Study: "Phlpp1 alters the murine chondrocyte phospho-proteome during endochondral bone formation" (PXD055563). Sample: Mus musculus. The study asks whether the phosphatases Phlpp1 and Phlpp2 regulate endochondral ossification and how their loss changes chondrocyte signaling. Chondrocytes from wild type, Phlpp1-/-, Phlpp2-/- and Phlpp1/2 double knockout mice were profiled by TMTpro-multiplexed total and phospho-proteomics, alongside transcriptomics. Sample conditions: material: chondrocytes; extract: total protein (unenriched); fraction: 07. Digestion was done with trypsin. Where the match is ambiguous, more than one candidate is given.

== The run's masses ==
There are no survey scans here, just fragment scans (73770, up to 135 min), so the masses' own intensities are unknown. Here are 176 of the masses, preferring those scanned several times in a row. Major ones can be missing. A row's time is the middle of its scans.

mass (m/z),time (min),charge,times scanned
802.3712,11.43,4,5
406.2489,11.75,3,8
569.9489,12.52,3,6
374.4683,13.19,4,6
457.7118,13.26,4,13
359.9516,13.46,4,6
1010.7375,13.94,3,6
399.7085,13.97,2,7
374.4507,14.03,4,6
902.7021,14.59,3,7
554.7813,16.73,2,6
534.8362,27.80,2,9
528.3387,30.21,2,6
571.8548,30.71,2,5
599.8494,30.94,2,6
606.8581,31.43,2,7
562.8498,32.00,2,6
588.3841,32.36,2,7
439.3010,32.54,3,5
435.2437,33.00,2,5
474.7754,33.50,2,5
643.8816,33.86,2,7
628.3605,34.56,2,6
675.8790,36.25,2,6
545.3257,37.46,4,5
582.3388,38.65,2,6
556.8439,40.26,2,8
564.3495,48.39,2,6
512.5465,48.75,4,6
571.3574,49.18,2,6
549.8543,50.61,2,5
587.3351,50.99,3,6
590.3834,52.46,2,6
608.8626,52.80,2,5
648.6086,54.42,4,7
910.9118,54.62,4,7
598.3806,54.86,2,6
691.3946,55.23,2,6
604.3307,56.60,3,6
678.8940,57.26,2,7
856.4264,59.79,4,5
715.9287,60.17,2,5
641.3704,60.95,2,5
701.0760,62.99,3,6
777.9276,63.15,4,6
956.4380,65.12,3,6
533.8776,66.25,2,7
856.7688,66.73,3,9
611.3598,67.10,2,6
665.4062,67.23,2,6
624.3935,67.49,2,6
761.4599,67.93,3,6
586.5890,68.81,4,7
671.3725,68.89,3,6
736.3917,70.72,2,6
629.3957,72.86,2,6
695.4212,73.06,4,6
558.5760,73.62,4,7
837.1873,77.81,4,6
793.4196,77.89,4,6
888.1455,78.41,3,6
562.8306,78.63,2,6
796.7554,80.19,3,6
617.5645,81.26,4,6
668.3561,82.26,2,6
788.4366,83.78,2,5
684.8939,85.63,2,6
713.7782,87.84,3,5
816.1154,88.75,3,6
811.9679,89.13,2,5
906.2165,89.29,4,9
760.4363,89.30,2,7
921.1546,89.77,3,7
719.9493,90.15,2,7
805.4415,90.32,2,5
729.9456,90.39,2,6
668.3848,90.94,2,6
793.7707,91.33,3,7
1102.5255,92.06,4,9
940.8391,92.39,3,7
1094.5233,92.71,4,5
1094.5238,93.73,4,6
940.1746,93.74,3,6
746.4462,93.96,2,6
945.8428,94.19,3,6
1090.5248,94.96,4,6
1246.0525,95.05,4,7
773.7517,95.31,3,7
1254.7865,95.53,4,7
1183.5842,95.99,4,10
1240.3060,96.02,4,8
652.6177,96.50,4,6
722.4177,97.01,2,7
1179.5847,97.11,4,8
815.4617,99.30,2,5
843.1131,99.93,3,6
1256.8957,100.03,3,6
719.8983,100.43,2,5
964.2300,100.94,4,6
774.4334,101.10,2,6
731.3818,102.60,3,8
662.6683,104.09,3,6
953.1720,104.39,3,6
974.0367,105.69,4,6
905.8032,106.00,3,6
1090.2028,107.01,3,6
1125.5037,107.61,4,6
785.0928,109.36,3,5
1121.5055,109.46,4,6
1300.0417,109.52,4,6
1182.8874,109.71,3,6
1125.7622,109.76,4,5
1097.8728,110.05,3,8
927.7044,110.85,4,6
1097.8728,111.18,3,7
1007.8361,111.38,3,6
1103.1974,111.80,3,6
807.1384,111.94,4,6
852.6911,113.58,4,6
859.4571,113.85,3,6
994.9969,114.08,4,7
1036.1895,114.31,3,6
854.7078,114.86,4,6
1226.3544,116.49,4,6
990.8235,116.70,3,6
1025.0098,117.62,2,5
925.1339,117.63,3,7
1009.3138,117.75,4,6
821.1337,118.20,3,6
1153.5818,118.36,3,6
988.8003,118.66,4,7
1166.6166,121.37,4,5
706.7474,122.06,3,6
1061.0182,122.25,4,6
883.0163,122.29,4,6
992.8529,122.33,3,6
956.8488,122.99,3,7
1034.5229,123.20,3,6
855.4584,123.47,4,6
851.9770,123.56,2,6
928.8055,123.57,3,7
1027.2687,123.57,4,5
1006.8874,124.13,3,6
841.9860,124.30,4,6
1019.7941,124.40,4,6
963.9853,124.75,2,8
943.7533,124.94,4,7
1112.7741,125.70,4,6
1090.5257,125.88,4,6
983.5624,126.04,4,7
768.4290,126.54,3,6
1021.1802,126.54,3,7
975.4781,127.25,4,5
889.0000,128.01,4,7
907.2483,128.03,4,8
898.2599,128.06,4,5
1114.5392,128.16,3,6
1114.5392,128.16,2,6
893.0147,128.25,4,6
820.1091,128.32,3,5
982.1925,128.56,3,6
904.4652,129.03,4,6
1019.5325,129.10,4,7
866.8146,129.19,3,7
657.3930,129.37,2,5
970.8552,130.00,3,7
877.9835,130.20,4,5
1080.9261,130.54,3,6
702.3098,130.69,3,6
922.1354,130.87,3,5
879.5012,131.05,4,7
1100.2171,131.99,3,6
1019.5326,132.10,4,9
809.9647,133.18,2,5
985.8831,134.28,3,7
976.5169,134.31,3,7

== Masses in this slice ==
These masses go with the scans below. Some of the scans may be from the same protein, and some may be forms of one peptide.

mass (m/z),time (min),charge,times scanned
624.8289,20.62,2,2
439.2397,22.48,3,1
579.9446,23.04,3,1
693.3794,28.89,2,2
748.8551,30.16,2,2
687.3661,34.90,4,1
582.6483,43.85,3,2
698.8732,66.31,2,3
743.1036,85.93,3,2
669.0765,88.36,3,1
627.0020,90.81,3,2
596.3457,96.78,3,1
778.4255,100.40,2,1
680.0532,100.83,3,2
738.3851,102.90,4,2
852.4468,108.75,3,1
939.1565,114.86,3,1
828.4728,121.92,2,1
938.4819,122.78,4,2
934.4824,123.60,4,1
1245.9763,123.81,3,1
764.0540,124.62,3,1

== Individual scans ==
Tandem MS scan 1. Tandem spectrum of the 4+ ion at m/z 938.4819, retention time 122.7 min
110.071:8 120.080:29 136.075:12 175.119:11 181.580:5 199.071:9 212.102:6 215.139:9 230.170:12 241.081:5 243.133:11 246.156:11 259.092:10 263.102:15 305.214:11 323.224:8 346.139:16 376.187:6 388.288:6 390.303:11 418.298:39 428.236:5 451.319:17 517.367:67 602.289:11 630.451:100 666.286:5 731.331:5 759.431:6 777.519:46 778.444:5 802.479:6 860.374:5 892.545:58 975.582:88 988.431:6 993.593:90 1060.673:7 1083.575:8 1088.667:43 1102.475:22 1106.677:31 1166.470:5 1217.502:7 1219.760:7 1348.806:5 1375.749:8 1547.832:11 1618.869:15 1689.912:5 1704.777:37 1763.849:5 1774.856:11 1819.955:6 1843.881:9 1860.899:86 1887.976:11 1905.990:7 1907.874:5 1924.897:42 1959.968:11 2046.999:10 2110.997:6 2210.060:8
Top hit: [+304.2071]-IVLFDTLLEEYSVPNK[+304.2071]DNQEESGM[+15.9949]EAR
Confidence: very strong
From: CAAX prenyl protease 1 homolog (Zmpste24, Q80W54)
Ion assignments: 120.080 imm. F; 136.075 imm. Y; 175.119 y(1); 212.102 int(PN); 215.139 int(TL); 241.081 int(EE-H2O); 243.133 int(LE); 246.156 y(2); 259.092 int(EE); 263.102 int(FD); 305.214 intact tag; 376.187 int(LFD); 390.303 a(1); 418.298 b(1); 517.367 b(2); 602.289 y(6)-CH4SO; 630.451 b(3); 666.286 y(6); 731.331 y(7)-CH4SO; 759.431 int(PNK[+304.2071]D); 777.519 b(4); 860.374 y(8)-CH4SO; 892.545 b(5); 975.582 b(6)-H2O; 988.431 y(9)-CH4SO; 993.593 b(6); 1088.667 b(7)-H2O; 1102.475 y(10)-CH4SO; 1106.677 b(7); 1166.470 y(10); 1217.502 y(11)-CH4SO; 1219.760 b(8); 1348.806 b(9); 1763.849 y(13)-CH4SO; 1860.899 y(14)-CH4SO; 1907.874 y(14)-NH3; 1924.897 y(14); 1959.968 y(15)-CH4SO; 2046.999 y(16)-CH4SO; 2110.997 y(16); 2210.060 y(17)-CH4SO

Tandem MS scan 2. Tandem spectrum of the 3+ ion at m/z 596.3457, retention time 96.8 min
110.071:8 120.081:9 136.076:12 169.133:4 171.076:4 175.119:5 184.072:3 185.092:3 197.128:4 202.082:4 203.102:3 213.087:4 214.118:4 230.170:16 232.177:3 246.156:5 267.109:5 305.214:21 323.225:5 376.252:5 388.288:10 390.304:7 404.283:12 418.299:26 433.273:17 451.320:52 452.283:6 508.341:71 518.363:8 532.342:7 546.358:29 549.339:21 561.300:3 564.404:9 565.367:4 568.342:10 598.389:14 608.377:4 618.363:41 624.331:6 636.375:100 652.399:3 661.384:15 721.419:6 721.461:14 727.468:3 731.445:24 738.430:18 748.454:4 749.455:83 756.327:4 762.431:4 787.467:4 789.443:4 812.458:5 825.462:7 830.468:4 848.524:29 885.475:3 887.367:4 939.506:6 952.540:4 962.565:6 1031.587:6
Top hit: [+304.2071]-LMSLVNSTEGK[+304.2071]
Confidence: very strong
From: Thyroid hormone receptor interactor 11 (Trip11, B2RY51)
Ion assignments: 184.072 int(NS-H2O); 202.082 int(NS); 214.118 int(VN); 305.214 intact tag; 390.304 a(1); 418.299 b(1); 451.320 y(1); 508.341 y(2); 549.339 b(2); 608.377 a(3); 618.363 b(3)-H2O; 636.375 b(3); 721.461 a(4); 731.445 b(4)-H2O; 738.430 y(4); 749.455 b(4); 825.462 y(5); 848.524 b(5); 939.506 y(6); 962.565 b(6); 1031.587 b(7)-H2O

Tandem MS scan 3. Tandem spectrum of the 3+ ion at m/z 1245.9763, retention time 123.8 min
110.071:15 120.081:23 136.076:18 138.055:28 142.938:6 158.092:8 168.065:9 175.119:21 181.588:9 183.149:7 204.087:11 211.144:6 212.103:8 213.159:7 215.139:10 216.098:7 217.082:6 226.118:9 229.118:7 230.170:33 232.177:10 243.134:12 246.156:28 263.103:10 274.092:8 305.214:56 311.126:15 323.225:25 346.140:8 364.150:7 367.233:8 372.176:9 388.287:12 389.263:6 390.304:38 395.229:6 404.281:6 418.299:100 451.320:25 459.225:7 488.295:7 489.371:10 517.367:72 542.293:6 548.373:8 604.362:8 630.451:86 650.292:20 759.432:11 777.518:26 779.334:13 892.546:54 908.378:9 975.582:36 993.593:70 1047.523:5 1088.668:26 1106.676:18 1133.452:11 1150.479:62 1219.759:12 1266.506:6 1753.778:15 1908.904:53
Top hit: [+304.2071]-IVLFDTLLEEYSVPNK[+304.2071]DNQEESGMEAR at M+1
Confidence: very strong
From: CAAX prenyl protease 1 homolog (Zmpste24, Q80W54)
Ion assignments: 120.081 imm. F; 136.076 imm. Y; 158.092 y(1)-NH3; 175.119 y(1); 212.103 int(PN); 213.159 int(VL); 215.139 int(TL); 217.082 int(DT); 243.134 int(LE); 246.156 y(2); 263.103 int(FD); 305.214 intact tag; 346.140 int(FDT-H2O); 364.150 int(FDT); 372.176 int(LEE); 390.304 a(1); 418.299 b(1); 489.371 a(2); 517.367 b(2); 630.451 b(3); 650.292 y(6); 759.432 int(PNK[+304.2071]D); 777.518 b(4); 779.334 y(7); 892.546 b(5); 908.378 y(8); 975.582 b(6)-H2O; 993.593 b(6); 1088.668 b(7)-H2O; 1106.676 b(7); 1133.452 y(10)-NH3; 1150.479 y(10); 1219.759 b(8); 1908.904 y(14)

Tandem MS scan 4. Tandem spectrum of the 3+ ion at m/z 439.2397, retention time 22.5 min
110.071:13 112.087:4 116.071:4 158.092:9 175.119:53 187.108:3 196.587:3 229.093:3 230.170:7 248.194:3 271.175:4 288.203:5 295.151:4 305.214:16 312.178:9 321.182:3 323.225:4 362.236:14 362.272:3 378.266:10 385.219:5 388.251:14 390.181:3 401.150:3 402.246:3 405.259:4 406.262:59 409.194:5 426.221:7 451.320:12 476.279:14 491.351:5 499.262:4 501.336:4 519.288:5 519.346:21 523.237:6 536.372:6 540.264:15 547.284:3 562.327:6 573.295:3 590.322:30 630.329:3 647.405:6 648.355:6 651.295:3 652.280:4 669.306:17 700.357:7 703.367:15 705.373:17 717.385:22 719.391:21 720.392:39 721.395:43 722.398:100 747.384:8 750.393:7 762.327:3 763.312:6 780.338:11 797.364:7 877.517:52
Top hit: [+304.2071]-TLQENNHR
Confidence: very strong
From: Thyroid hormone receptor interactor 11 (Trip11, B2RY51)
Ion assignments: 110.071 imm. H; 112.087 imm. R-NH3; 158.092 y(1)-NH3; 175.119 y(1); 295.151 y(2)-NH3; 305.214 intact tag; 312.178 y(2); 378.266 a(1); 390.181 y(6)-H2O++; 406.262 b(1); 409.194 y(3)-NH3; 426.221 y(3); 491.351 a(2); 501.336 b(2)-H2O; 519.346 b(2); 523.237 y(4)-NH3; 540.264 y(4); 647.405 b(3); 651.295 y(5)-H2O; 652.280 y(5)-NH3; 669.306 y(5); 780.338 y(6)-NH3; 797.364 y(6)

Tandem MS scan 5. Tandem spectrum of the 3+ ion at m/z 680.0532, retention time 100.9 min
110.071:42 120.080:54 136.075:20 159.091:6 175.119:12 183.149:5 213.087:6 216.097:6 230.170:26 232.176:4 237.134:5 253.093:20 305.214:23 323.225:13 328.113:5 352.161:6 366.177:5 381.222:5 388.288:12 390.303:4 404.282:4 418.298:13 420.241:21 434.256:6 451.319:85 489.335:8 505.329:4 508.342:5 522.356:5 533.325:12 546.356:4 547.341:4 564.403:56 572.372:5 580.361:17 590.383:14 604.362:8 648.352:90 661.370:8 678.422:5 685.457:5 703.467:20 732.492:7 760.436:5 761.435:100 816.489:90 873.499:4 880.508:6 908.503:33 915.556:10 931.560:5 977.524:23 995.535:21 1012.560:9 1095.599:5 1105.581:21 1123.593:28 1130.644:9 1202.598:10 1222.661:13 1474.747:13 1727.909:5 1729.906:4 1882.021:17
Top hit: [+304.2071]-DLDLFSQVHDLK[+304.2071]
Confidence: very strong
From: Thyroid hormone receptor interactor 11 (Trip11, B2RY51)
Ion assignments: 110.071 imm. H; 120.080 imm. F; 216.097 int(SQ); 237.134 int(VH); 253.093 int(HD); 305.214 intact tag; 352.161 int(VHD); 366.177 int(HDL); 420.241 b(1); 451.319 y(1); 505.329 a(2); 533.325 b(2); 564.403 y(2); 648.352 b(3); 761.435 b(4); 816.489 y(4); 880.508 a(5); 908.503 b(5); 915.556 y(5); 977.524 b(6)-H2O; 995.535 b(6); 1095.599 a(7); 1105.581 b(7)-H2O; 1123.593 b(7); 1130.644 y(7); 1222.661 b(8); 1474.747 b(10)

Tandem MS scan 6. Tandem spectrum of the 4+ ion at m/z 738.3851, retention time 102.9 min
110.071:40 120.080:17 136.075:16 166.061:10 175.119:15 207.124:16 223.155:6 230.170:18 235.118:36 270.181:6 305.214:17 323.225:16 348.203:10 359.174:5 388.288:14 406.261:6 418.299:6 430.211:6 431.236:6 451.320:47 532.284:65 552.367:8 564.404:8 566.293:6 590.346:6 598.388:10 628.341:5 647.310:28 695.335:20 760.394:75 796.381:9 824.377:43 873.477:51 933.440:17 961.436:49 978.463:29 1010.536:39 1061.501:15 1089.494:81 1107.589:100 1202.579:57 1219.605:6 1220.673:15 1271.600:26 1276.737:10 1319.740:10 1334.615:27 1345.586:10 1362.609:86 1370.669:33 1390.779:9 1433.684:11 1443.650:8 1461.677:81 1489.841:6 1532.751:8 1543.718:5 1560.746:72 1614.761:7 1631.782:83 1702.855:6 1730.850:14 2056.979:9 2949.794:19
Top hit: [+304.2071]-TC[+57.0215]EEHQLC[+57.0215]VVAVLPHILDTGAAGR
Confidence: very strong
From: Protein disulfide-isomerase A6 (Pdia6, Q922R8)
Ion assignments: 110.071 imm. H; 175.119 y(1); 207.124 int(PH-CO); 235.118 int(PH); 270.181 int(VVA); 305.214 intact tag; 348.203 int(LPH); 359.174 int(C[+57.0215]VV); 406.261 b(1); 430.211 int(C[+57.0215]VVA); 431.236 y(5); 532.284 y(6); 566.293 b(2); 647.310 y(7); 695.335 b(3); 760.394 y(8); 796.381 a(4); 824.377 b(4); 873.477 y(9); 933.440 a(5); 961.436 b(5); 1010.536 y(10); 1061.501 a(6); 1089.494 b(6); 1107.589 y(11); 1202.579 b(7); 1220.673 y(12); 1319.740 y(13); 1334.615 a(8); 1345.586 b(8)-NH3; 1362.609 b(8); 1390.779 y(14); 1433.684 a(9); 1461.677 b(9); 1489.841 y(15); 1532.751 a(10); 1543.718 b(10)-NH3; 1560.746 b(10); 1614.761 b(11)-NH3; 1631.782 b(11); 1702.855 a(12); 1730.850 b(12)

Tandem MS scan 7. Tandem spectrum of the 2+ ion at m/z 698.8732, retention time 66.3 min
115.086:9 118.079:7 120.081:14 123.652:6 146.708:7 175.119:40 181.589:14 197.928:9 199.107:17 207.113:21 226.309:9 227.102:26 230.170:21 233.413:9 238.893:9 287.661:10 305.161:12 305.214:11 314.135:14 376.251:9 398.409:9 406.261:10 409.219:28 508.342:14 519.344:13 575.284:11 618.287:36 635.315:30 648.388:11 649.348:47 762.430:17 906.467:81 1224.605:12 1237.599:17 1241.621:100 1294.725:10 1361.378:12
Top hit: [+304.2071]-ADTGIPESFR
Confidence: very strong
From: Thyroid hormone receptor interactor 11 (Trip11, B2RY51)
Ion assignments: 120.081 imm. F; 175.119 y(1); 199.107 int(PE-CO); 227.102 int(PE); 305.161 y(2)-NH3; 305.214 intact tag; 314.135 int(PES); 376.251 b(1); 409.219 y(3); 618.287 y(5)-NH3; 635.315 y(5); 649.348 b(4); 762.430 b(5); 906.467 y(8)

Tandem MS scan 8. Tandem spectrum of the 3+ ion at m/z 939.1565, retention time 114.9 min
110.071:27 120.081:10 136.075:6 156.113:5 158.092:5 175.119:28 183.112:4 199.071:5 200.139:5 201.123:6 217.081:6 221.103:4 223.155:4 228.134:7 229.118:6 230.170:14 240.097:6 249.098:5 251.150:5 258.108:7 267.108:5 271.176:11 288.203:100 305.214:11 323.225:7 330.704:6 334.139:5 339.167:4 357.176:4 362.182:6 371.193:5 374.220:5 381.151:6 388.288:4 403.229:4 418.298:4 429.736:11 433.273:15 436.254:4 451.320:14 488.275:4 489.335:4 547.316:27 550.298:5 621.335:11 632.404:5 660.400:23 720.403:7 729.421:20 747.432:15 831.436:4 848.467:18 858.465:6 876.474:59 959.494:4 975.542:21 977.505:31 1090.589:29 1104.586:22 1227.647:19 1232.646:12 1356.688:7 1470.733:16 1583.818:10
Top hit: [+304.2071]-QNLSEVEQLNEHLEQVAFDLR
Confidence: very strong
From: Thyroid hormone receptor interactor 11 (Trip11, B2RY51)
Ion assignments: 110.071 imm. H; 120.081 imm. F; 158.092 y(1)-NH3; 175.119 y(1); 183.112 int(LS-H2O); 199.071 int(SE-H2O); 200.139 int(NL-CO); 201.123 int(LS); 217.081 int(SE); 223.155 int(HL-CO); 228.134 int(NL); 229.118 int(EV); 240.097 int(EQ-H2O); 249.098 int(EH-H2O); 251.150 int(HL); 258.108 int(EQ); 267.108 int(EH); 271.176 y(2)-NH3; 288.203 y(2); 305.214 intact tag; 334.139 int(AFD); 339.167 int(VEQ-H2O); 357.176 int(VEQ); 371.193 int(EQL); 381.151 int(NEH); 403.229 y(3); 433.273 b(1); 547.316 b(2); 550.298 y(4); 621.335 y(5); 632.404 a(3); 660.400 b(3); 720.403 y(6); 729.421 b(4)-H2O; 747.432 b(4); 831.436 y(7)-NH3; 848.467 y(7); 858.465 b(5)-H2O; 876.474 b(5); 959.494 y(8)-H2O; 975.542 b(6); 977.505 y(8); 1090.589 y(9); 1104.586 b(7); 1227.647 y(10); 1232.646 b(8); 1356.688 y(11); 1470.733 y(12); 1583.818 y(13)

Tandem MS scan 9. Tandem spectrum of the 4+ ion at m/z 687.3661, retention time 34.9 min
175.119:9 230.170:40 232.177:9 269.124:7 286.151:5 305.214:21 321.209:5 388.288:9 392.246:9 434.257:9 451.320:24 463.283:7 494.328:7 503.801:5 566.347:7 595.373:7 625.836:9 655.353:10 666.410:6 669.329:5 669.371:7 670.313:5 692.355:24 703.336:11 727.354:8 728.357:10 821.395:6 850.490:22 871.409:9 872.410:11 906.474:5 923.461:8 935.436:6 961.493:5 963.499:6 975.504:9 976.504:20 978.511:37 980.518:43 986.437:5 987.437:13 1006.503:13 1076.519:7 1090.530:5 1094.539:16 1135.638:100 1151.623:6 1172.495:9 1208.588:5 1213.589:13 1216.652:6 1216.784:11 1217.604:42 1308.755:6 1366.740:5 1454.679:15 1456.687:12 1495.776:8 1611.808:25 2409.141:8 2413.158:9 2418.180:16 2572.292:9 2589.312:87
Top hit: [+304.2071]-SAGGDENK[+304.2071]EN[+0.9840]ERPSAGSK[+304.2071]
Confidence: very strong
From: Signal recognition particle subunit SRP68 (Srp68, Q8BMA6)
Ion assignments: 305.214 intact tag; 392.246 b(1); 451.320 y(1); 463.283 b(2); 503.801 y(7)++; 595.373 y(3); 625.836 y(9)++; 666.410 y(4); 692.355 b(5); 821.395 b(6); 850.490 y(6); 935.436 b(7); 1135.638 y(8); 1611.808 b(10)

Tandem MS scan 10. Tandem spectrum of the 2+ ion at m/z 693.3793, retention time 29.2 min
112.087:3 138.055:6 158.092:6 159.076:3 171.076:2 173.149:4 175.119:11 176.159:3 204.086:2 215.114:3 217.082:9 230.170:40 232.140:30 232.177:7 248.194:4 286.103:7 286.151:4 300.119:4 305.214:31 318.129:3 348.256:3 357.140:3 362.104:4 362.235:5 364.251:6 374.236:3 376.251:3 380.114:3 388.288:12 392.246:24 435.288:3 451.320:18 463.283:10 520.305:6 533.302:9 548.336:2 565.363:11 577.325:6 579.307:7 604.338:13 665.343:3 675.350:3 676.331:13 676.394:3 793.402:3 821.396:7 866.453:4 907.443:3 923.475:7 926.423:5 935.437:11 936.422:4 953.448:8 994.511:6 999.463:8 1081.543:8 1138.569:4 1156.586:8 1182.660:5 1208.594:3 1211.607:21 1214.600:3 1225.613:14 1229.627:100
Relative to scan 9, the neutral mass is about 1360.69 Da lighter. Recurring here: that scan's b(1), b(2), b(6), b(7) and y(1).
Top hit: [+304.2071]-SAGGDENK[+304.2071]
Confidence: very strong
From: Signal recognition particle subunit SRP68 (Srp68, Q8BMA6)
Ion assignments: 305.214 intact tag; 364.251 a(1); 392.246 b(1); 435.288 a(2); 451.320 y(1); 463.283 b(2); 520.305 b(3); 548.336 y(2)-NH3; 565.363 y(2); 577.325 b(4); 676.394 y(3)-H2O; 793.402 a(6); 821.396 b(6); 866.453 y(5); 907.443 a(7); 923.475 y(6); 935.437 b(7); 994.511 y(7)

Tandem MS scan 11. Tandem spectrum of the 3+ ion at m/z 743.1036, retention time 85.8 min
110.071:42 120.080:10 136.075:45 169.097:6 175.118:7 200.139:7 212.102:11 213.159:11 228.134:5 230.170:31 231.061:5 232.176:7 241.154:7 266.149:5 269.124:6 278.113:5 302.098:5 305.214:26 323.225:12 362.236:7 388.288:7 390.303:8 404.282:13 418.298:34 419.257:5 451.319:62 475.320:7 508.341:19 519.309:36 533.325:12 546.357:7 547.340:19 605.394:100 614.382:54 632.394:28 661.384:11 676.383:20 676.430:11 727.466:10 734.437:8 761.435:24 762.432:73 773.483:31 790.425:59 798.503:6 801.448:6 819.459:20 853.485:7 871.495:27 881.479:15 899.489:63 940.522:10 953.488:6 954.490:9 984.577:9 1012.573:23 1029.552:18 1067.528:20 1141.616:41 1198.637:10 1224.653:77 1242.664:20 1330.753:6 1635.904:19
Top hit: [+304.2071]-LDQTHLETVIPAPGK[+304.2071]
Confidence: very strong
From: DNA/RNA-binding protein KIN17 (Kin, Q8K339)
Ion assignments: 110.071 imm. H; 169.097 int(PA); 213.159 int(VI); 266.149 int(PAP); 305.214 intact tag; 390.303 a(1); 418.298 b(1); 451.319 y(1); 508.341 y(2); 533.325 b(2); 605.394 y(3); 661.384 b(3); 676.430 y(4); 734.437 a(4); 762.432 b(4); 773.483 y(5); 871.495 a(5); 881.479 b(5)-H2O; 899.489 b(5); 984.577 a(6); 1012.573 b(6); 1141.616 b(7); 1224.653 b(8)-H2O; 1242.664 b(8)

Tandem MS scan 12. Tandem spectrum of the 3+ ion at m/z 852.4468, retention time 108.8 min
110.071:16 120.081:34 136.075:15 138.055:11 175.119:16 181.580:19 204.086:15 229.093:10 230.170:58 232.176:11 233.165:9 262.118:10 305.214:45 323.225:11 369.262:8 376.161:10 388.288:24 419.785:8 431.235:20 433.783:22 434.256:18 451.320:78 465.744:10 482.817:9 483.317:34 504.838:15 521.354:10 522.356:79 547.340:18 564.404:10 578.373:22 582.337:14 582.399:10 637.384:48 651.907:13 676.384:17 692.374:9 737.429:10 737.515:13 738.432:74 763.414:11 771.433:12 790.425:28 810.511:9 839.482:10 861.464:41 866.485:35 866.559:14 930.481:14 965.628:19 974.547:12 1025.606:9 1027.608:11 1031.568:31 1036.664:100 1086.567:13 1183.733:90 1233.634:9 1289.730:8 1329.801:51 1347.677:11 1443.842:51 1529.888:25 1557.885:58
Top hit: [+304.2071]-ELENALGIGGFGYPAM[+15.9949]AAINAR
Confidence: strong
Other contenders: [+304.2071]-ELENALGIGGFGYP[+15.9949]AMAAINAR [very weak]
The peaks do not settle the modification site.
From: Protein disulfide-isomerase A6 (Pdia6, Q922R8)
Ion assignments for the leading candidate: 120.081 imm. F; 136.075 imm. Y; 175.119 y(1); 305.214 intact tag; 434.256 b(1); 465.744 y(9)++; 547.340 b(2); 676.384 b(3); 790.425 b(4); 861.464 b(5); 866.485 y(9)-CH4SO; 930.481 y(9); 974.547 b(6); 1031.568 b(7); 1086.567 y(11)-CH4SO; 1233.634 y(12)-CH4SO; 1347.677 y(14)-CH4SO

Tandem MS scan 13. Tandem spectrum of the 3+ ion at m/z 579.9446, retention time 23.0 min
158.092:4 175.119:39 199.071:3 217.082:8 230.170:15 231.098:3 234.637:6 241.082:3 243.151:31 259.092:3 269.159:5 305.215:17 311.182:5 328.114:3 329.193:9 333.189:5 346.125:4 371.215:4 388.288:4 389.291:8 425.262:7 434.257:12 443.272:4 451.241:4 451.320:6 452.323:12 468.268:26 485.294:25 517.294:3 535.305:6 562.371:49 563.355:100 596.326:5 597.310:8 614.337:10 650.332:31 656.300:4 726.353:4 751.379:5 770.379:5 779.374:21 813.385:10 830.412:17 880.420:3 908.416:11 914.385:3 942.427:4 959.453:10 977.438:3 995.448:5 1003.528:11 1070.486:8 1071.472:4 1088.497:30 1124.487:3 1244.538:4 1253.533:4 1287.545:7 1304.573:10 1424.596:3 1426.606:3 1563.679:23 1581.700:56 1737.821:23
Top hit: [+304.2071]-ETDEESEEPGRR
Confidence: very strong
From: Beta-secretase 1 (Bace1, P56818)
Ion assignments: 158.092 y(1)-NH3; 175.119 y(1); 199.071 int(TD-H2O); 217.082 int(TD); 231.098 int(EE-CO); 234.637 y(4)-NH3++; 241.082 int(EE-H2O); 243.151 y(4)++; 259.092 int(EE); 305.215 intact tag; 311.182 int(PGR); 328.114 int(TDE-H2O); 346.125 int(TDE); 371.215 y(3)-NH3; 434.257 b(1); 468.268 y(4)-NH3; 485.294 y(4); 517.294 b(2)-H2O; 535.305 b(2); 596.326 y(5)-H2O; 597.310 y(5)-NH3; 614.337 y(5); 650.332 b(3); 726.353 y(6)-NH3; 751.379 a(4); 779.374 b(4); 813.385 y(7)-NH3; 830.412 y(7); 880.420 a(5); 908.416 b(5); 942.427 y(8)-NH3; 959.453 y(8); 977.438 b(6)-H2O; 995.448 b(6); 1070.486 y(9)-H2O; 1071.472 y(9)-NH3; 1088.497 y(9); 1124.487 b(7); 1253.533 b(8); 1287.545 y(11)-NH3; 1304.573 y(11); 1737.821 precursor

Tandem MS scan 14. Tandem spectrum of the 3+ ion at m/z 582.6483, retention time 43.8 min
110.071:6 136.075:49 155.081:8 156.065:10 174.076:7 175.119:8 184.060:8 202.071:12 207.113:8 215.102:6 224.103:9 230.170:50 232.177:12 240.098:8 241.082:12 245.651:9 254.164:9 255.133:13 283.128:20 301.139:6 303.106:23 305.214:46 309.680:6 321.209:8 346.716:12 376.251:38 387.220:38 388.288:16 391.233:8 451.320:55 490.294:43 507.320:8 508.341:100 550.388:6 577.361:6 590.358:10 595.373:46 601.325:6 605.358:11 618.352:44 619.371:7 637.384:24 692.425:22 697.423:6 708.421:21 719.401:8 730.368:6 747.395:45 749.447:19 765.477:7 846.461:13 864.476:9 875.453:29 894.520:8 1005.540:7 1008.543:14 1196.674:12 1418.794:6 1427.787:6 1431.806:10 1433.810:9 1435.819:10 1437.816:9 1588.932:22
Top hit: [+304.2071]-ANQEQYAEGK[+304.2071]
Confidence: very strong
From: Mortality factor 4-like protein 1 (Morf4l1, P60762)
Ion assignments: 136.075 imm. Y; 305.214 intact tag; 376.251 b(1); 451.320 y(1); 490.294 b(2); 508.341 y(2); 590.358 a(3); 601.325 b(3)-NH3; 618.352 b(3); 619.371 y(3)-H2O; 637.384 y(3); 708.421 y(4); 719.401 a(4); 730.368 b(4)-NH3; 747.395 b(4); 875.453 b(5)

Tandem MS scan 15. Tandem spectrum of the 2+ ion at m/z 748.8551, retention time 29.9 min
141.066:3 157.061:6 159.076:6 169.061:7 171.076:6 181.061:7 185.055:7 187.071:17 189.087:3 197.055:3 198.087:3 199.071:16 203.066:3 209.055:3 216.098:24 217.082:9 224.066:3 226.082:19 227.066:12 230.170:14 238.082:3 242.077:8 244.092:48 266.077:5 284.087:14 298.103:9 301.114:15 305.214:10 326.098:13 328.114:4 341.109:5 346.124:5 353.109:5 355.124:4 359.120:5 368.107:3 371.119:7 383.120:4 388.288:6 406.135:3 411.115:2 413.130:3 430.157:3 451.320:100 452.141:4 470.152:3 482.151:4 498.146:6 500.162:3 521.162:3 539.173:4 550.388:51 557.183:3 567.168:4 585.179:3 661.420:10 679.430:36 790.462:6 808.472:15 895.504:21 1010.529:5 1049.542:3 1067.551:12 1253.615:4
Top hit: NEGEGDSEEVK[+304.2071]
Confidence: very strong
From: CAAX prenyl protease 1 homolog (Zmpste24, Q80W54)
Ion assignments: 159.076 int(EG-CO); 169.061 int(EG-H2O); 185.055 int(DS-H2O); 187.071 int(EG); 189.087 int(SE-CO); 199.071 int(SE-H2O); 203.066 int(DS); 216.098 a(2); 217.082 int(SE); 226.082 b(2)-H2O; 227.066 b(2)-NH3; 244.092 b(2); 284.087 b(3)-NH3; 301.114 b(3); 305.214 intact tag; 328.114 int(SEE-H2O); 346.124 int(SEE); 359.120 int(GEGD); 413.130 b(4)-NH3; 430.157 b(4); 451.320 y(1); 470.152 b(5)-NH3; 550.388 y(2); 585.179 b(6)-NH3; 661.420 y(3)-H2O; 679.430 y(3); 790.462 y(4)-H2O; 808.472 y(4); 895.504 y(5); 1010.529 y(6); 1049.542 y(7)-H2O; 1067.551 y(7); 1253.615 y(9)

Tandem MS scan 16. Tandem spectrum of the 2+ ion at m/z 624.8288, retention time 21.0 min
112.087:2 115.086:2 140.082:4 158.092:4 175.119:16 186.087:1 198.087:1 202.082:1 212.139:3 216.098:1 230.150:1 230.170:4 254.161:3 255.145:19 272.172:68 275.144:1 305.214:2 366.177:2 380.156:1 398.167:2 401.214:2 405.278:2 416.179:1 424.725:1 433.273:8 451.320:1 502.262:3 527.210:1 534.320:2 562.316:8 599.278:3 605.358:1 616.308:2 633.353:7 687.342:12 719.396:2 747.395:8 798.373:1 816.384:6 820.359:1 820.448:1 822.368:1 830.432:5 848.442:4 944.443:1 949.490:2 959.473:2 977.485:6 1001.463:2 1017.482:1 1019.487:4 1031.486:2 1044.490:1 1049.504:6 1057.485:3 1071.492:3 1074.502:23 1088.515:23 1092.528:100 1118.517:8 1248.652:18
Top hit: [+304.2071]-QEANTEPR
Confidence: very strong
From: Signal recognition particle subunit SRP68 (Srp68, Q8BMA6)
Ion assignments: 112.087 imm. R-NH3; 158.092 y(1)-NH3; 175.119 y(1); 186.087 int(AN); 198.087 int(NT-H2O); 216.098 int(NT); 254.161 y(2)-H2O; 255.145 y(2)-NH3; 272.172 y(2); 305.214 intact tag; 401.214 y(3); 405.278 a(1); 416.179 int(EANT); 433.273 b(1); 502.262 y(4); 534.320 a(2); 562.316 b(2); 599.278 y(5)-NH3; 605.358 a(3); 616.308 y(5); 633.353 b(3); 687.342 y(6); 719.396 a(4); 747.395 b(4); 798.373 y(7)-H2O; 816.384 y(7); 820.448 a(5); 830.432 b(5)-H2O; 848.442 b(5); 949.490 a(6); 959.473 b(6)-H2O; 977.485 b(6); 1248.652 precursor

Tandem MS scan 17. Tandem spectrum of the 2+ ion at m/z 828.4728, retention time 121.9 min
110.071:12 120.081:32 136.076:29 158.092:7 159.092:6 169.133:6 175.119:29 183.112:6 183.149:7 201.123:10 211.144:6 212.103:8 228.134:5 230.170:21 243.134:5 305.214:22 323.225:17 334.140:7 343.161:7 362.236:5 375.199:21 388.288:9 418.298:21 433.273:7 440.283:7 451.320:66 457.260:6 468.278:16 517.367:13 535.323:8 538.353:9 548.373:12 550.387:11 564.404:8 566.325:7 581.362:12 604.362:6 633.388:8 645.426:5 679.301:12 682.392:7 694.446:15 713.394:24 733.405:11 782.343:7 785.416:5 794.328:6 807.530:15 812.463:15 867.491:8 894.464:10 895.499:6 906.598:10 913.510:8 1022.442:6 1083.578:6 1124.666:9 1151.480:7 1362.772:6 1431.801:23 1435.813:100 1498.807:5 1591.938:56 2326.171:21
Top hit: [+304.2071]-YLLLVLM[+15.9949]DAER
Confidence: very strong
From: Signal recognition particle subunit SRP68 (Srp68, Q8BMA6)
Ion assignments: 136.076 imm. Y; 158.092 y(1)-NH3; 175.119 y(1); 305.214 intact tag; 375.199 y(3); 440.283 a(1); 468.278 b(1); 581.362 b(2); 694.446 b(3); 785.416 y(7)-CH4SO; 807.530 b(4); 906.598 b(5); 1124.666 y(10)-CH4SO

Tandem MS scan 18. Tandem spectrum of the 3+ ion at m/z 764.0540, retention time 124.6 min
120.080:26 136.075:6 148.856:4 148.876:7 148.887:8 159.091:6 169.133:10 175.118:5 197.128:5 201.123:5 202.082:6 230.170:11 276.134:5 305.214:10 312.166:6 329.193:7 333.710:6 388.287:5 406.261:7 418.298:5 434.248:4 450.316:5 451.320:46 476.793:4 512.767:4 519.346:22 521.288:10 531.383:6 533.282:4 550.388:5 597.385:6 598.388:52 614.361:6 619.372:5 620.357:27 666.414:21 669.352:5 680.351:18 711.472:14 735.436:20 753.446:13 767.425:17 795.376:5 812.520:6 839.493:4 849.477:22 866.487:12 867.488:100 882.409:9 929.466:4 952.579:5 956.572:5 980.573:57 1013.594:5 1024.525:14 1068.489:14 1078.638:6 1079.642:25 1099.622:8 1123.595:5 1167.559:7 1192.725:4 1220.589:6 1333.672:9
Top hit: [+304.2071]-TDVFQEVVWSDFGFPGR
Confidence: very strong
From: HSPB1-associated protein 1 (Hspbap1, Q8BK58)
Ion assignments: 120.080 imm. F; 159.091 imm. W; 175.118 y(1); 305.214 intact tag; 312.166 y(3)-NH3; 329.193 y(3); 406.261 b(1); 521.288 b(2); 533.282 y(5); 620.357 b(3); 680.351 y(6); 767.425 b(4); 795.376 y(7); 882.409 y(8); 1024.525 b(6); 1068.489 y(9); 1123.595 b(7); 1167.559 y(10)
Probably mixed in: [+304.2071]-TLFSNIVLSGGSTLFK[+304.2071], 3+, precursor 764.79. Ions: 451.320 y(1); 519.346 b(2); 598.388 y(2); 666.414 b(3); 711.472 y(3); 753.446 b(4); 812.520 y(4); 867.488 b(5); 956.572 y(6); 980.573 b(6); 1013.594 y(7); 1079.642 b(7); 1192.725 b(8)

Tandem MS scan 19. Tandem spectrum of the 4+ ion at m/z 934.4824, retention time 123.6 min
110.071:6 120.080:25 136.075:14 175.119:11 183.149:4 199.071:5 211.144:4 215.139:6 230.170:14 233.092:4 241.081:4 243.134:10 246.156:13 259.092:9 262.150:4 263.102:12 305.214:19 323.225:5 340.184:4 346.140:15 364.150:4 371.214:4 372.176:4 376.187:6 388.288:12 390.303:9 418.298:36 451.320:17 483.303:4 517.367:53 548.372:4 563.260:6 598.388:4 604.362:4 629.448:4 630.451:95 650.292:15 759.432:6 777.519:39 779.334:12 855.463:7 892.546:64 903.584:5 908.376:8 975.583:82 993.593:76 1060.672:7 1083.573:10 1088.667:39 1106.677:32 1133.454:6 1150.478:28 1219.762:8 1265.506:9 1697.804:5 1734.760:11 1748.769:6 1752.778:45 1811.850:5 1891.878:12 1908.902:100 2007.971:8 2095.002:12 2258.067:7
Against scan 1, the neutral mass is about 16.00 Da lighter. Shared peaks include scan 1's b(3), b(4), b(5), b(6), b(7), b(8), y(1) and y(2). Shifted by that mass: that scan's y(6) to 650.292, y(10) to 1150.478, y(14) to 1908.902, y(16) to 2095.002.
Top hit: [+304.2071]-IVLFDTLLEEYSVPNK[+304.2071]DNQEESGMEAR
Confidence: very strong
From: CAAX prenyl protease 1 homolog (Zmpste24, Q80W54)
Ion assignments: 120.080 imm. F; 136.075 imm. Y; 175.119 y(1); 215.139 int(TL); 241.081 int(EE-H2O); 243.134 int(LE); 246.156 y(2); 259.092 int(EE); 263.102 int(FD); 305.214 intact tag; 346.140 int(FDT-H2O); 364.150 int(FDT); 372.176 int(LEE); 376.187 int(LFD); 390.303 a(1); 418.298 b(1); 517.367 b(2); 563.260 y(5); 630.451 b(3); 650.292 y(6); 759.432 int(PNK[+304.2071]D); 777.519 b(4); 779.334 y(7); 892.546 b(5); 908.376 y(8); 975.583 b(6)-H2O; 993.593 b(6); 1088.667 b(7)-H2O; 1106.677 b(7); 1133.454 y(10)-NH3; 1150.478 y(10); 1219.762 b(8); 1265.506 y(11); 1697.804 y(12); 1811.850 y(13); 1891.878 y(14)-NH3; 1908.902 y(14); 2007.971 y(15); 2095.002 y(16); 2258.067 y(17)

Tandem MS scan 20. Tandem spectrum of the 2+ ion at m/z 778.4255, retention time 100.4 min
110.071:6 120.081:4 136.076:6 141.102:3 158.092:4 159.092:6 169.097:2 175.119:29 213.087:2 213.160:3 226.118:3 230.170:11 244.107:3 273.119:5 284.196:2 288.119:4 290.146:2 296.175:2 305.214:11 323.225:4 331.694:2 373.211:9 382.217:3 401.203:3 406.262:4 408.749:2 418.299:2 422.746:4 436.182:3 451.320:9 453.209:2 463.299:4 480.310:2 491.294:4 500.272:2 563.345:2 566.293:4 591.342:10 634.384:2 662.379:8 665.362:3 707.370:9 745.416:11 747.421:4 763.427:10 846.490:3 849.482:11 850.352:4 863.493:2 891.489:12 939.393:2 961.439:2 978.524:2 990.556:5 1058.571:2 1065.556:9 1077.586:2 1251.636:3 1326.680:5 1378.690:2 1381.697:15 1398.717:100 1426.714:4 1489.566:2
Top hit: [+304.2071]-WSEALVLYDR
Confidence: very strong
From: Signal recognition particle subunit SRP68 (Srp68, Q8BMA6)
Ion assignments: 136.076 imm. Y; 158.092 y(1)-NH3; 159.092 imm. W; 175.119 y(1); 273.119 y(2)-NH3; 284.196 int(ALV); 288.119 int(SEA); 290.146 y(2); 305.214 intact tag; 401.203 int(SEAL); 436.182 y(3)-NH3; 453.209 y(3); 463.299 a(1); 491.294 b(1); 566.293 y(4); 665.362 y(5); 707.370 b(3); 849.482 y(7); 863.493 a(5); 891.489 b(5); 978.524 y(8); 990.556 b(6); 1065.556 y(9)

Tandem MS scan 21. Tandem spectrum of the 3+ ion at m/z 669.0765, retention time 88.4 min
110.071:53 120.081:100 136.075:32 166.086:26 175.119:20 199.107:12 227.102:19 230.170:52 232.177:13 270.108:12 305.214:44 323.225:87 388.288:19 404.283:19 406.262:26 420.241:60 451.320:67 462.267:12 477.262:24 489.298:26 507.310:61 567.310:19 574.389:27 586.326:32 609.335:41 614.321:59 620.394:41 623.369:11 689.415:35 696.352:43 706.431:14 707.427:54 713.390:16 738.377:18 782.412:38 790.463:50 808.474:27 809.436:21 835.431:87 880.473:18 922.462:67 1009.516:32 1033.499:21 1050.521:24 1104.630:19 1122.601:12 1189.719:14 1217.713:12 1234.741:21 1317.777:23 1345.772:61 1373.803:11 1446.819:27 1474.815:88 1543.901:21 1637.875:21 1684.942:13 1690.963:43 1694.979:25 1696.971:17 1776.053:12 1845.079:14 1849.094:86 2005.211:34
Top hit: [+304.2071]-DFEIAELK[+304.2071]K[+304.2071]
Confidence: very strong
From: Thyroid hormone receptor interactor 11 (Trip11, B2RY51)
Ion assignments: 120.081 imm. F; 305.214 intact tag; 420.241 b(1); 451.320 y(1); 567.310 b(2); 696.352 b(3); 809.436 b(4); 880.473 b(5); 1009.516 b(6); 1122.601 b(7); 2005.211 precursor
Probably mixed in: [+304.2071]-TTLSTFQSPEFSVTR, 3+, precursor 669.02. Ions: 175.119 y(1); 462.267 y(4); 507.310 b(2); 609.335 y(5); 620.394 b(3); 707.427 b(4); 738.377 y(6); 808.474 b(5); 835.431 y(7); 922.462 y(8); 1050.521 y(9)

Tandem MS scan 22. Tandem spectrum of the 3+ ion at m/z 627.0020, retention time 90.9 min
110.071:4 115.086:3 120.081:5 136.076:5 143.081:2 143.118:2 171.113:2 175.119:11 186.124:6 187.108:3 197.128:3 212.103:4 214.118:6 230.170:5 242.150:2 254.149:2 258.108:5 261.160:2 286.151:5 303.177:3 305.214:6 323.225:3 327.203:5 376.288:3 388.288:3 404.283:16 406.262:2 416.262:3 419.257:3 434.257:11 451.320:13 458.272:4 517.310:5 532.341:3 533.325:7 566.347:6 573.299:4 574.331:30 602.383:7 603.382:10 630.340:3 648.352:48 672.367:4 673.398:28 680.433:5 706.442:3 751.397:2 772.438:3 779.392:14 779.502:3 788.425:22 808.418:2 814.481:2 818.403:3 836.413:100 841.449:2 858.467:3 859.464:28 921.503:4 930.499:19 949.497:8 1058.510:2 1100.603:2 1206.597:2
Top hit: [+304.2071]-EVDMGLAADVGTLQR
Confidence: very strong
From: Delta(3,5)-Delta(2,4)-dienoyl-CoA isomerase, mitochondrial (Ech1, O35459)
Ion assignments: 115.086 int(AA-CO); 143.081 int(AA); 143.118 int(GL-CO); 171.113 int(GL); 175.119 y(1); 242.150 int(LQ); 258.108 int(AAD); 286.151 y(2)-NH3; 303.177 y(2); 305.214 intact tag; 406.262 a(1); 416.262 y(3); 434.257 b(1); 517.310 y(4); 533.325 b(2); 574.331 y(5); 630.340 b(3)-H2O; 648.352 b(3); 673.398 y(6); 751.397 a(4); 779.392 b(4); 788.425 y(7); 808.418 a(5); 818.403 b(5)-H2O; 836.413 b(5); 841.449 y(8)-H2O; 859.464 y(8); 921.503 a(6); 930.499 y(9); 949.497 b(6); 1100.603 y(11); 1206.597 b(9)

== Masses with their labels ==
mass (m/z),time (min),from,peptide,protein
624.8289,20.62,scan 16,[+304.2071]-QEANTEPR,Srp68
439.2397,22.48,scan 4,[+304.2071]-TLQENNHR,Trip11
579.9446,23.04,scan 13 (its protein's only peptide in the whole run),[+304.2071]-ETDEESEEPGRR,Bace1 (rests on one peptide)
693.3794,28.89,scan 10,[+304.2071]-SAGGDENK[+304.2071],Srp68
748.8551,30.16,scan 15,NEGEGDSEEVK[+304.2071],Zmpste24
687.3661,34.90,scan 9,[+304.2071]-SAGGDENK[+304.2071]EN[+0.9840]ERPSAGSK[+304.2071],Srp68
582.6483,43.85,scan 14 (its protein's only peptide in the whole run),[+304.2071]-ANQEQYAEGK[+304.2071],Morf4l1 (rests on one peptide)
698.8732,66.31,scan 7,[+304.2071]-ADTGIPESFR,Trip11
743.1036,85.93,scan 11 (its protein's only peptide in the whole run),[+304.2071]-LDQTHLETVIPAPGK[+304.2071],Kin (rests on one peptide)
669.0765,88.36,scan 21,[+304.2071]-DFEIAELK[+304.2071]K[+304.2071],Trip11
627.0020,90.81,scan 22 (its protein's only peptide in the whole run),[+304.2071]-EVDMGLAADVGTLQR,Ech1 (rests on one peptide)
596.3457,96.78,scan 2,[+304.2071]-LMSLVNSTEGK[+304.2071],Trip11
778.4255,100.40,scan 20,[+304.2071]-WSEALVLYDR,Srp68
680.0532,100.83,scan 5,[+304.2071]-DLDLFSQVHDLK[+304.2071],Trip11
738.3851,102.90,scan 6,[+304.2071]-TC[+57.0215]EEHQLC[+57.0215]VVAVLPHILDTGAAGR,Pdia6
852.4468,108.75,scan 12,[+304.2071]-ELENALGIGGFGYPAM[+15.9949]AAINAR (site uncertain),Pdia6
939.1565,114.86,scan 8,[+304.2071]-QNLSEVEQLNEHLEQVAFDLR,Trip11
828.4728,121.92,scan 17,[+304.2071]-YLLLVLM[+15.9949]DAER,Srp68
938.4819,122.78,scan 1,[+304.2071]-IVLFDTLLEEYSVPNK[+304.2071]DNQEESGM[+15.9949]EAR,Zmpste24
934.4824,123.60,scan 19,[+304.2071]-IVLFDTLLEEYSVPNK[+304.2071]DNQEESGMEAR,Zmpste24
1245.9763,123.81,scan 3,[+304.2071]-IVLFDTLLEEYSVPNK[+304.2071]DNQEESGMEAR at M+1,Zmpste24
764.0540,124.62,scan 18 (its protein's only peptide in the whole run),[+304.2071]-TDVFQEVVWSDFGFPGR,Hspbap1 (rests on one peptide)

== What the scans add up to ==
- Scans 1, 3, 15 and 19: 2 peptides of CAAX prenyl protease 1 homolog (Zmpste24, Q80W54). These scans cover residues 277-314 of its 475 residues.
- Scans 2, 4, 5, 7, 8 and 21: 6 peptides of Thyroid hormone receptor interactor 11 (Trip11, B2RY51). These scans cover residues 462-473, 656-676, 769-777, 1362-1369, 1765-1775 and 1894-1903 of its 1976 residues.
- Scans 6 and 12: 2 peptides of Protein disulfide-isomerase A6 (Pdia6, Q922R8). These scans cover residues 290-313 and 344-365 of its 440 residues.
- Scans 9, 10, 16, 17 and 20: 5 peptides of Signal recognition particle subunit SRP68 (Srp68, Q8BMA6). These scans cover residues 31-48, 122-132, 142-149 and 478-487 of its 625 residues.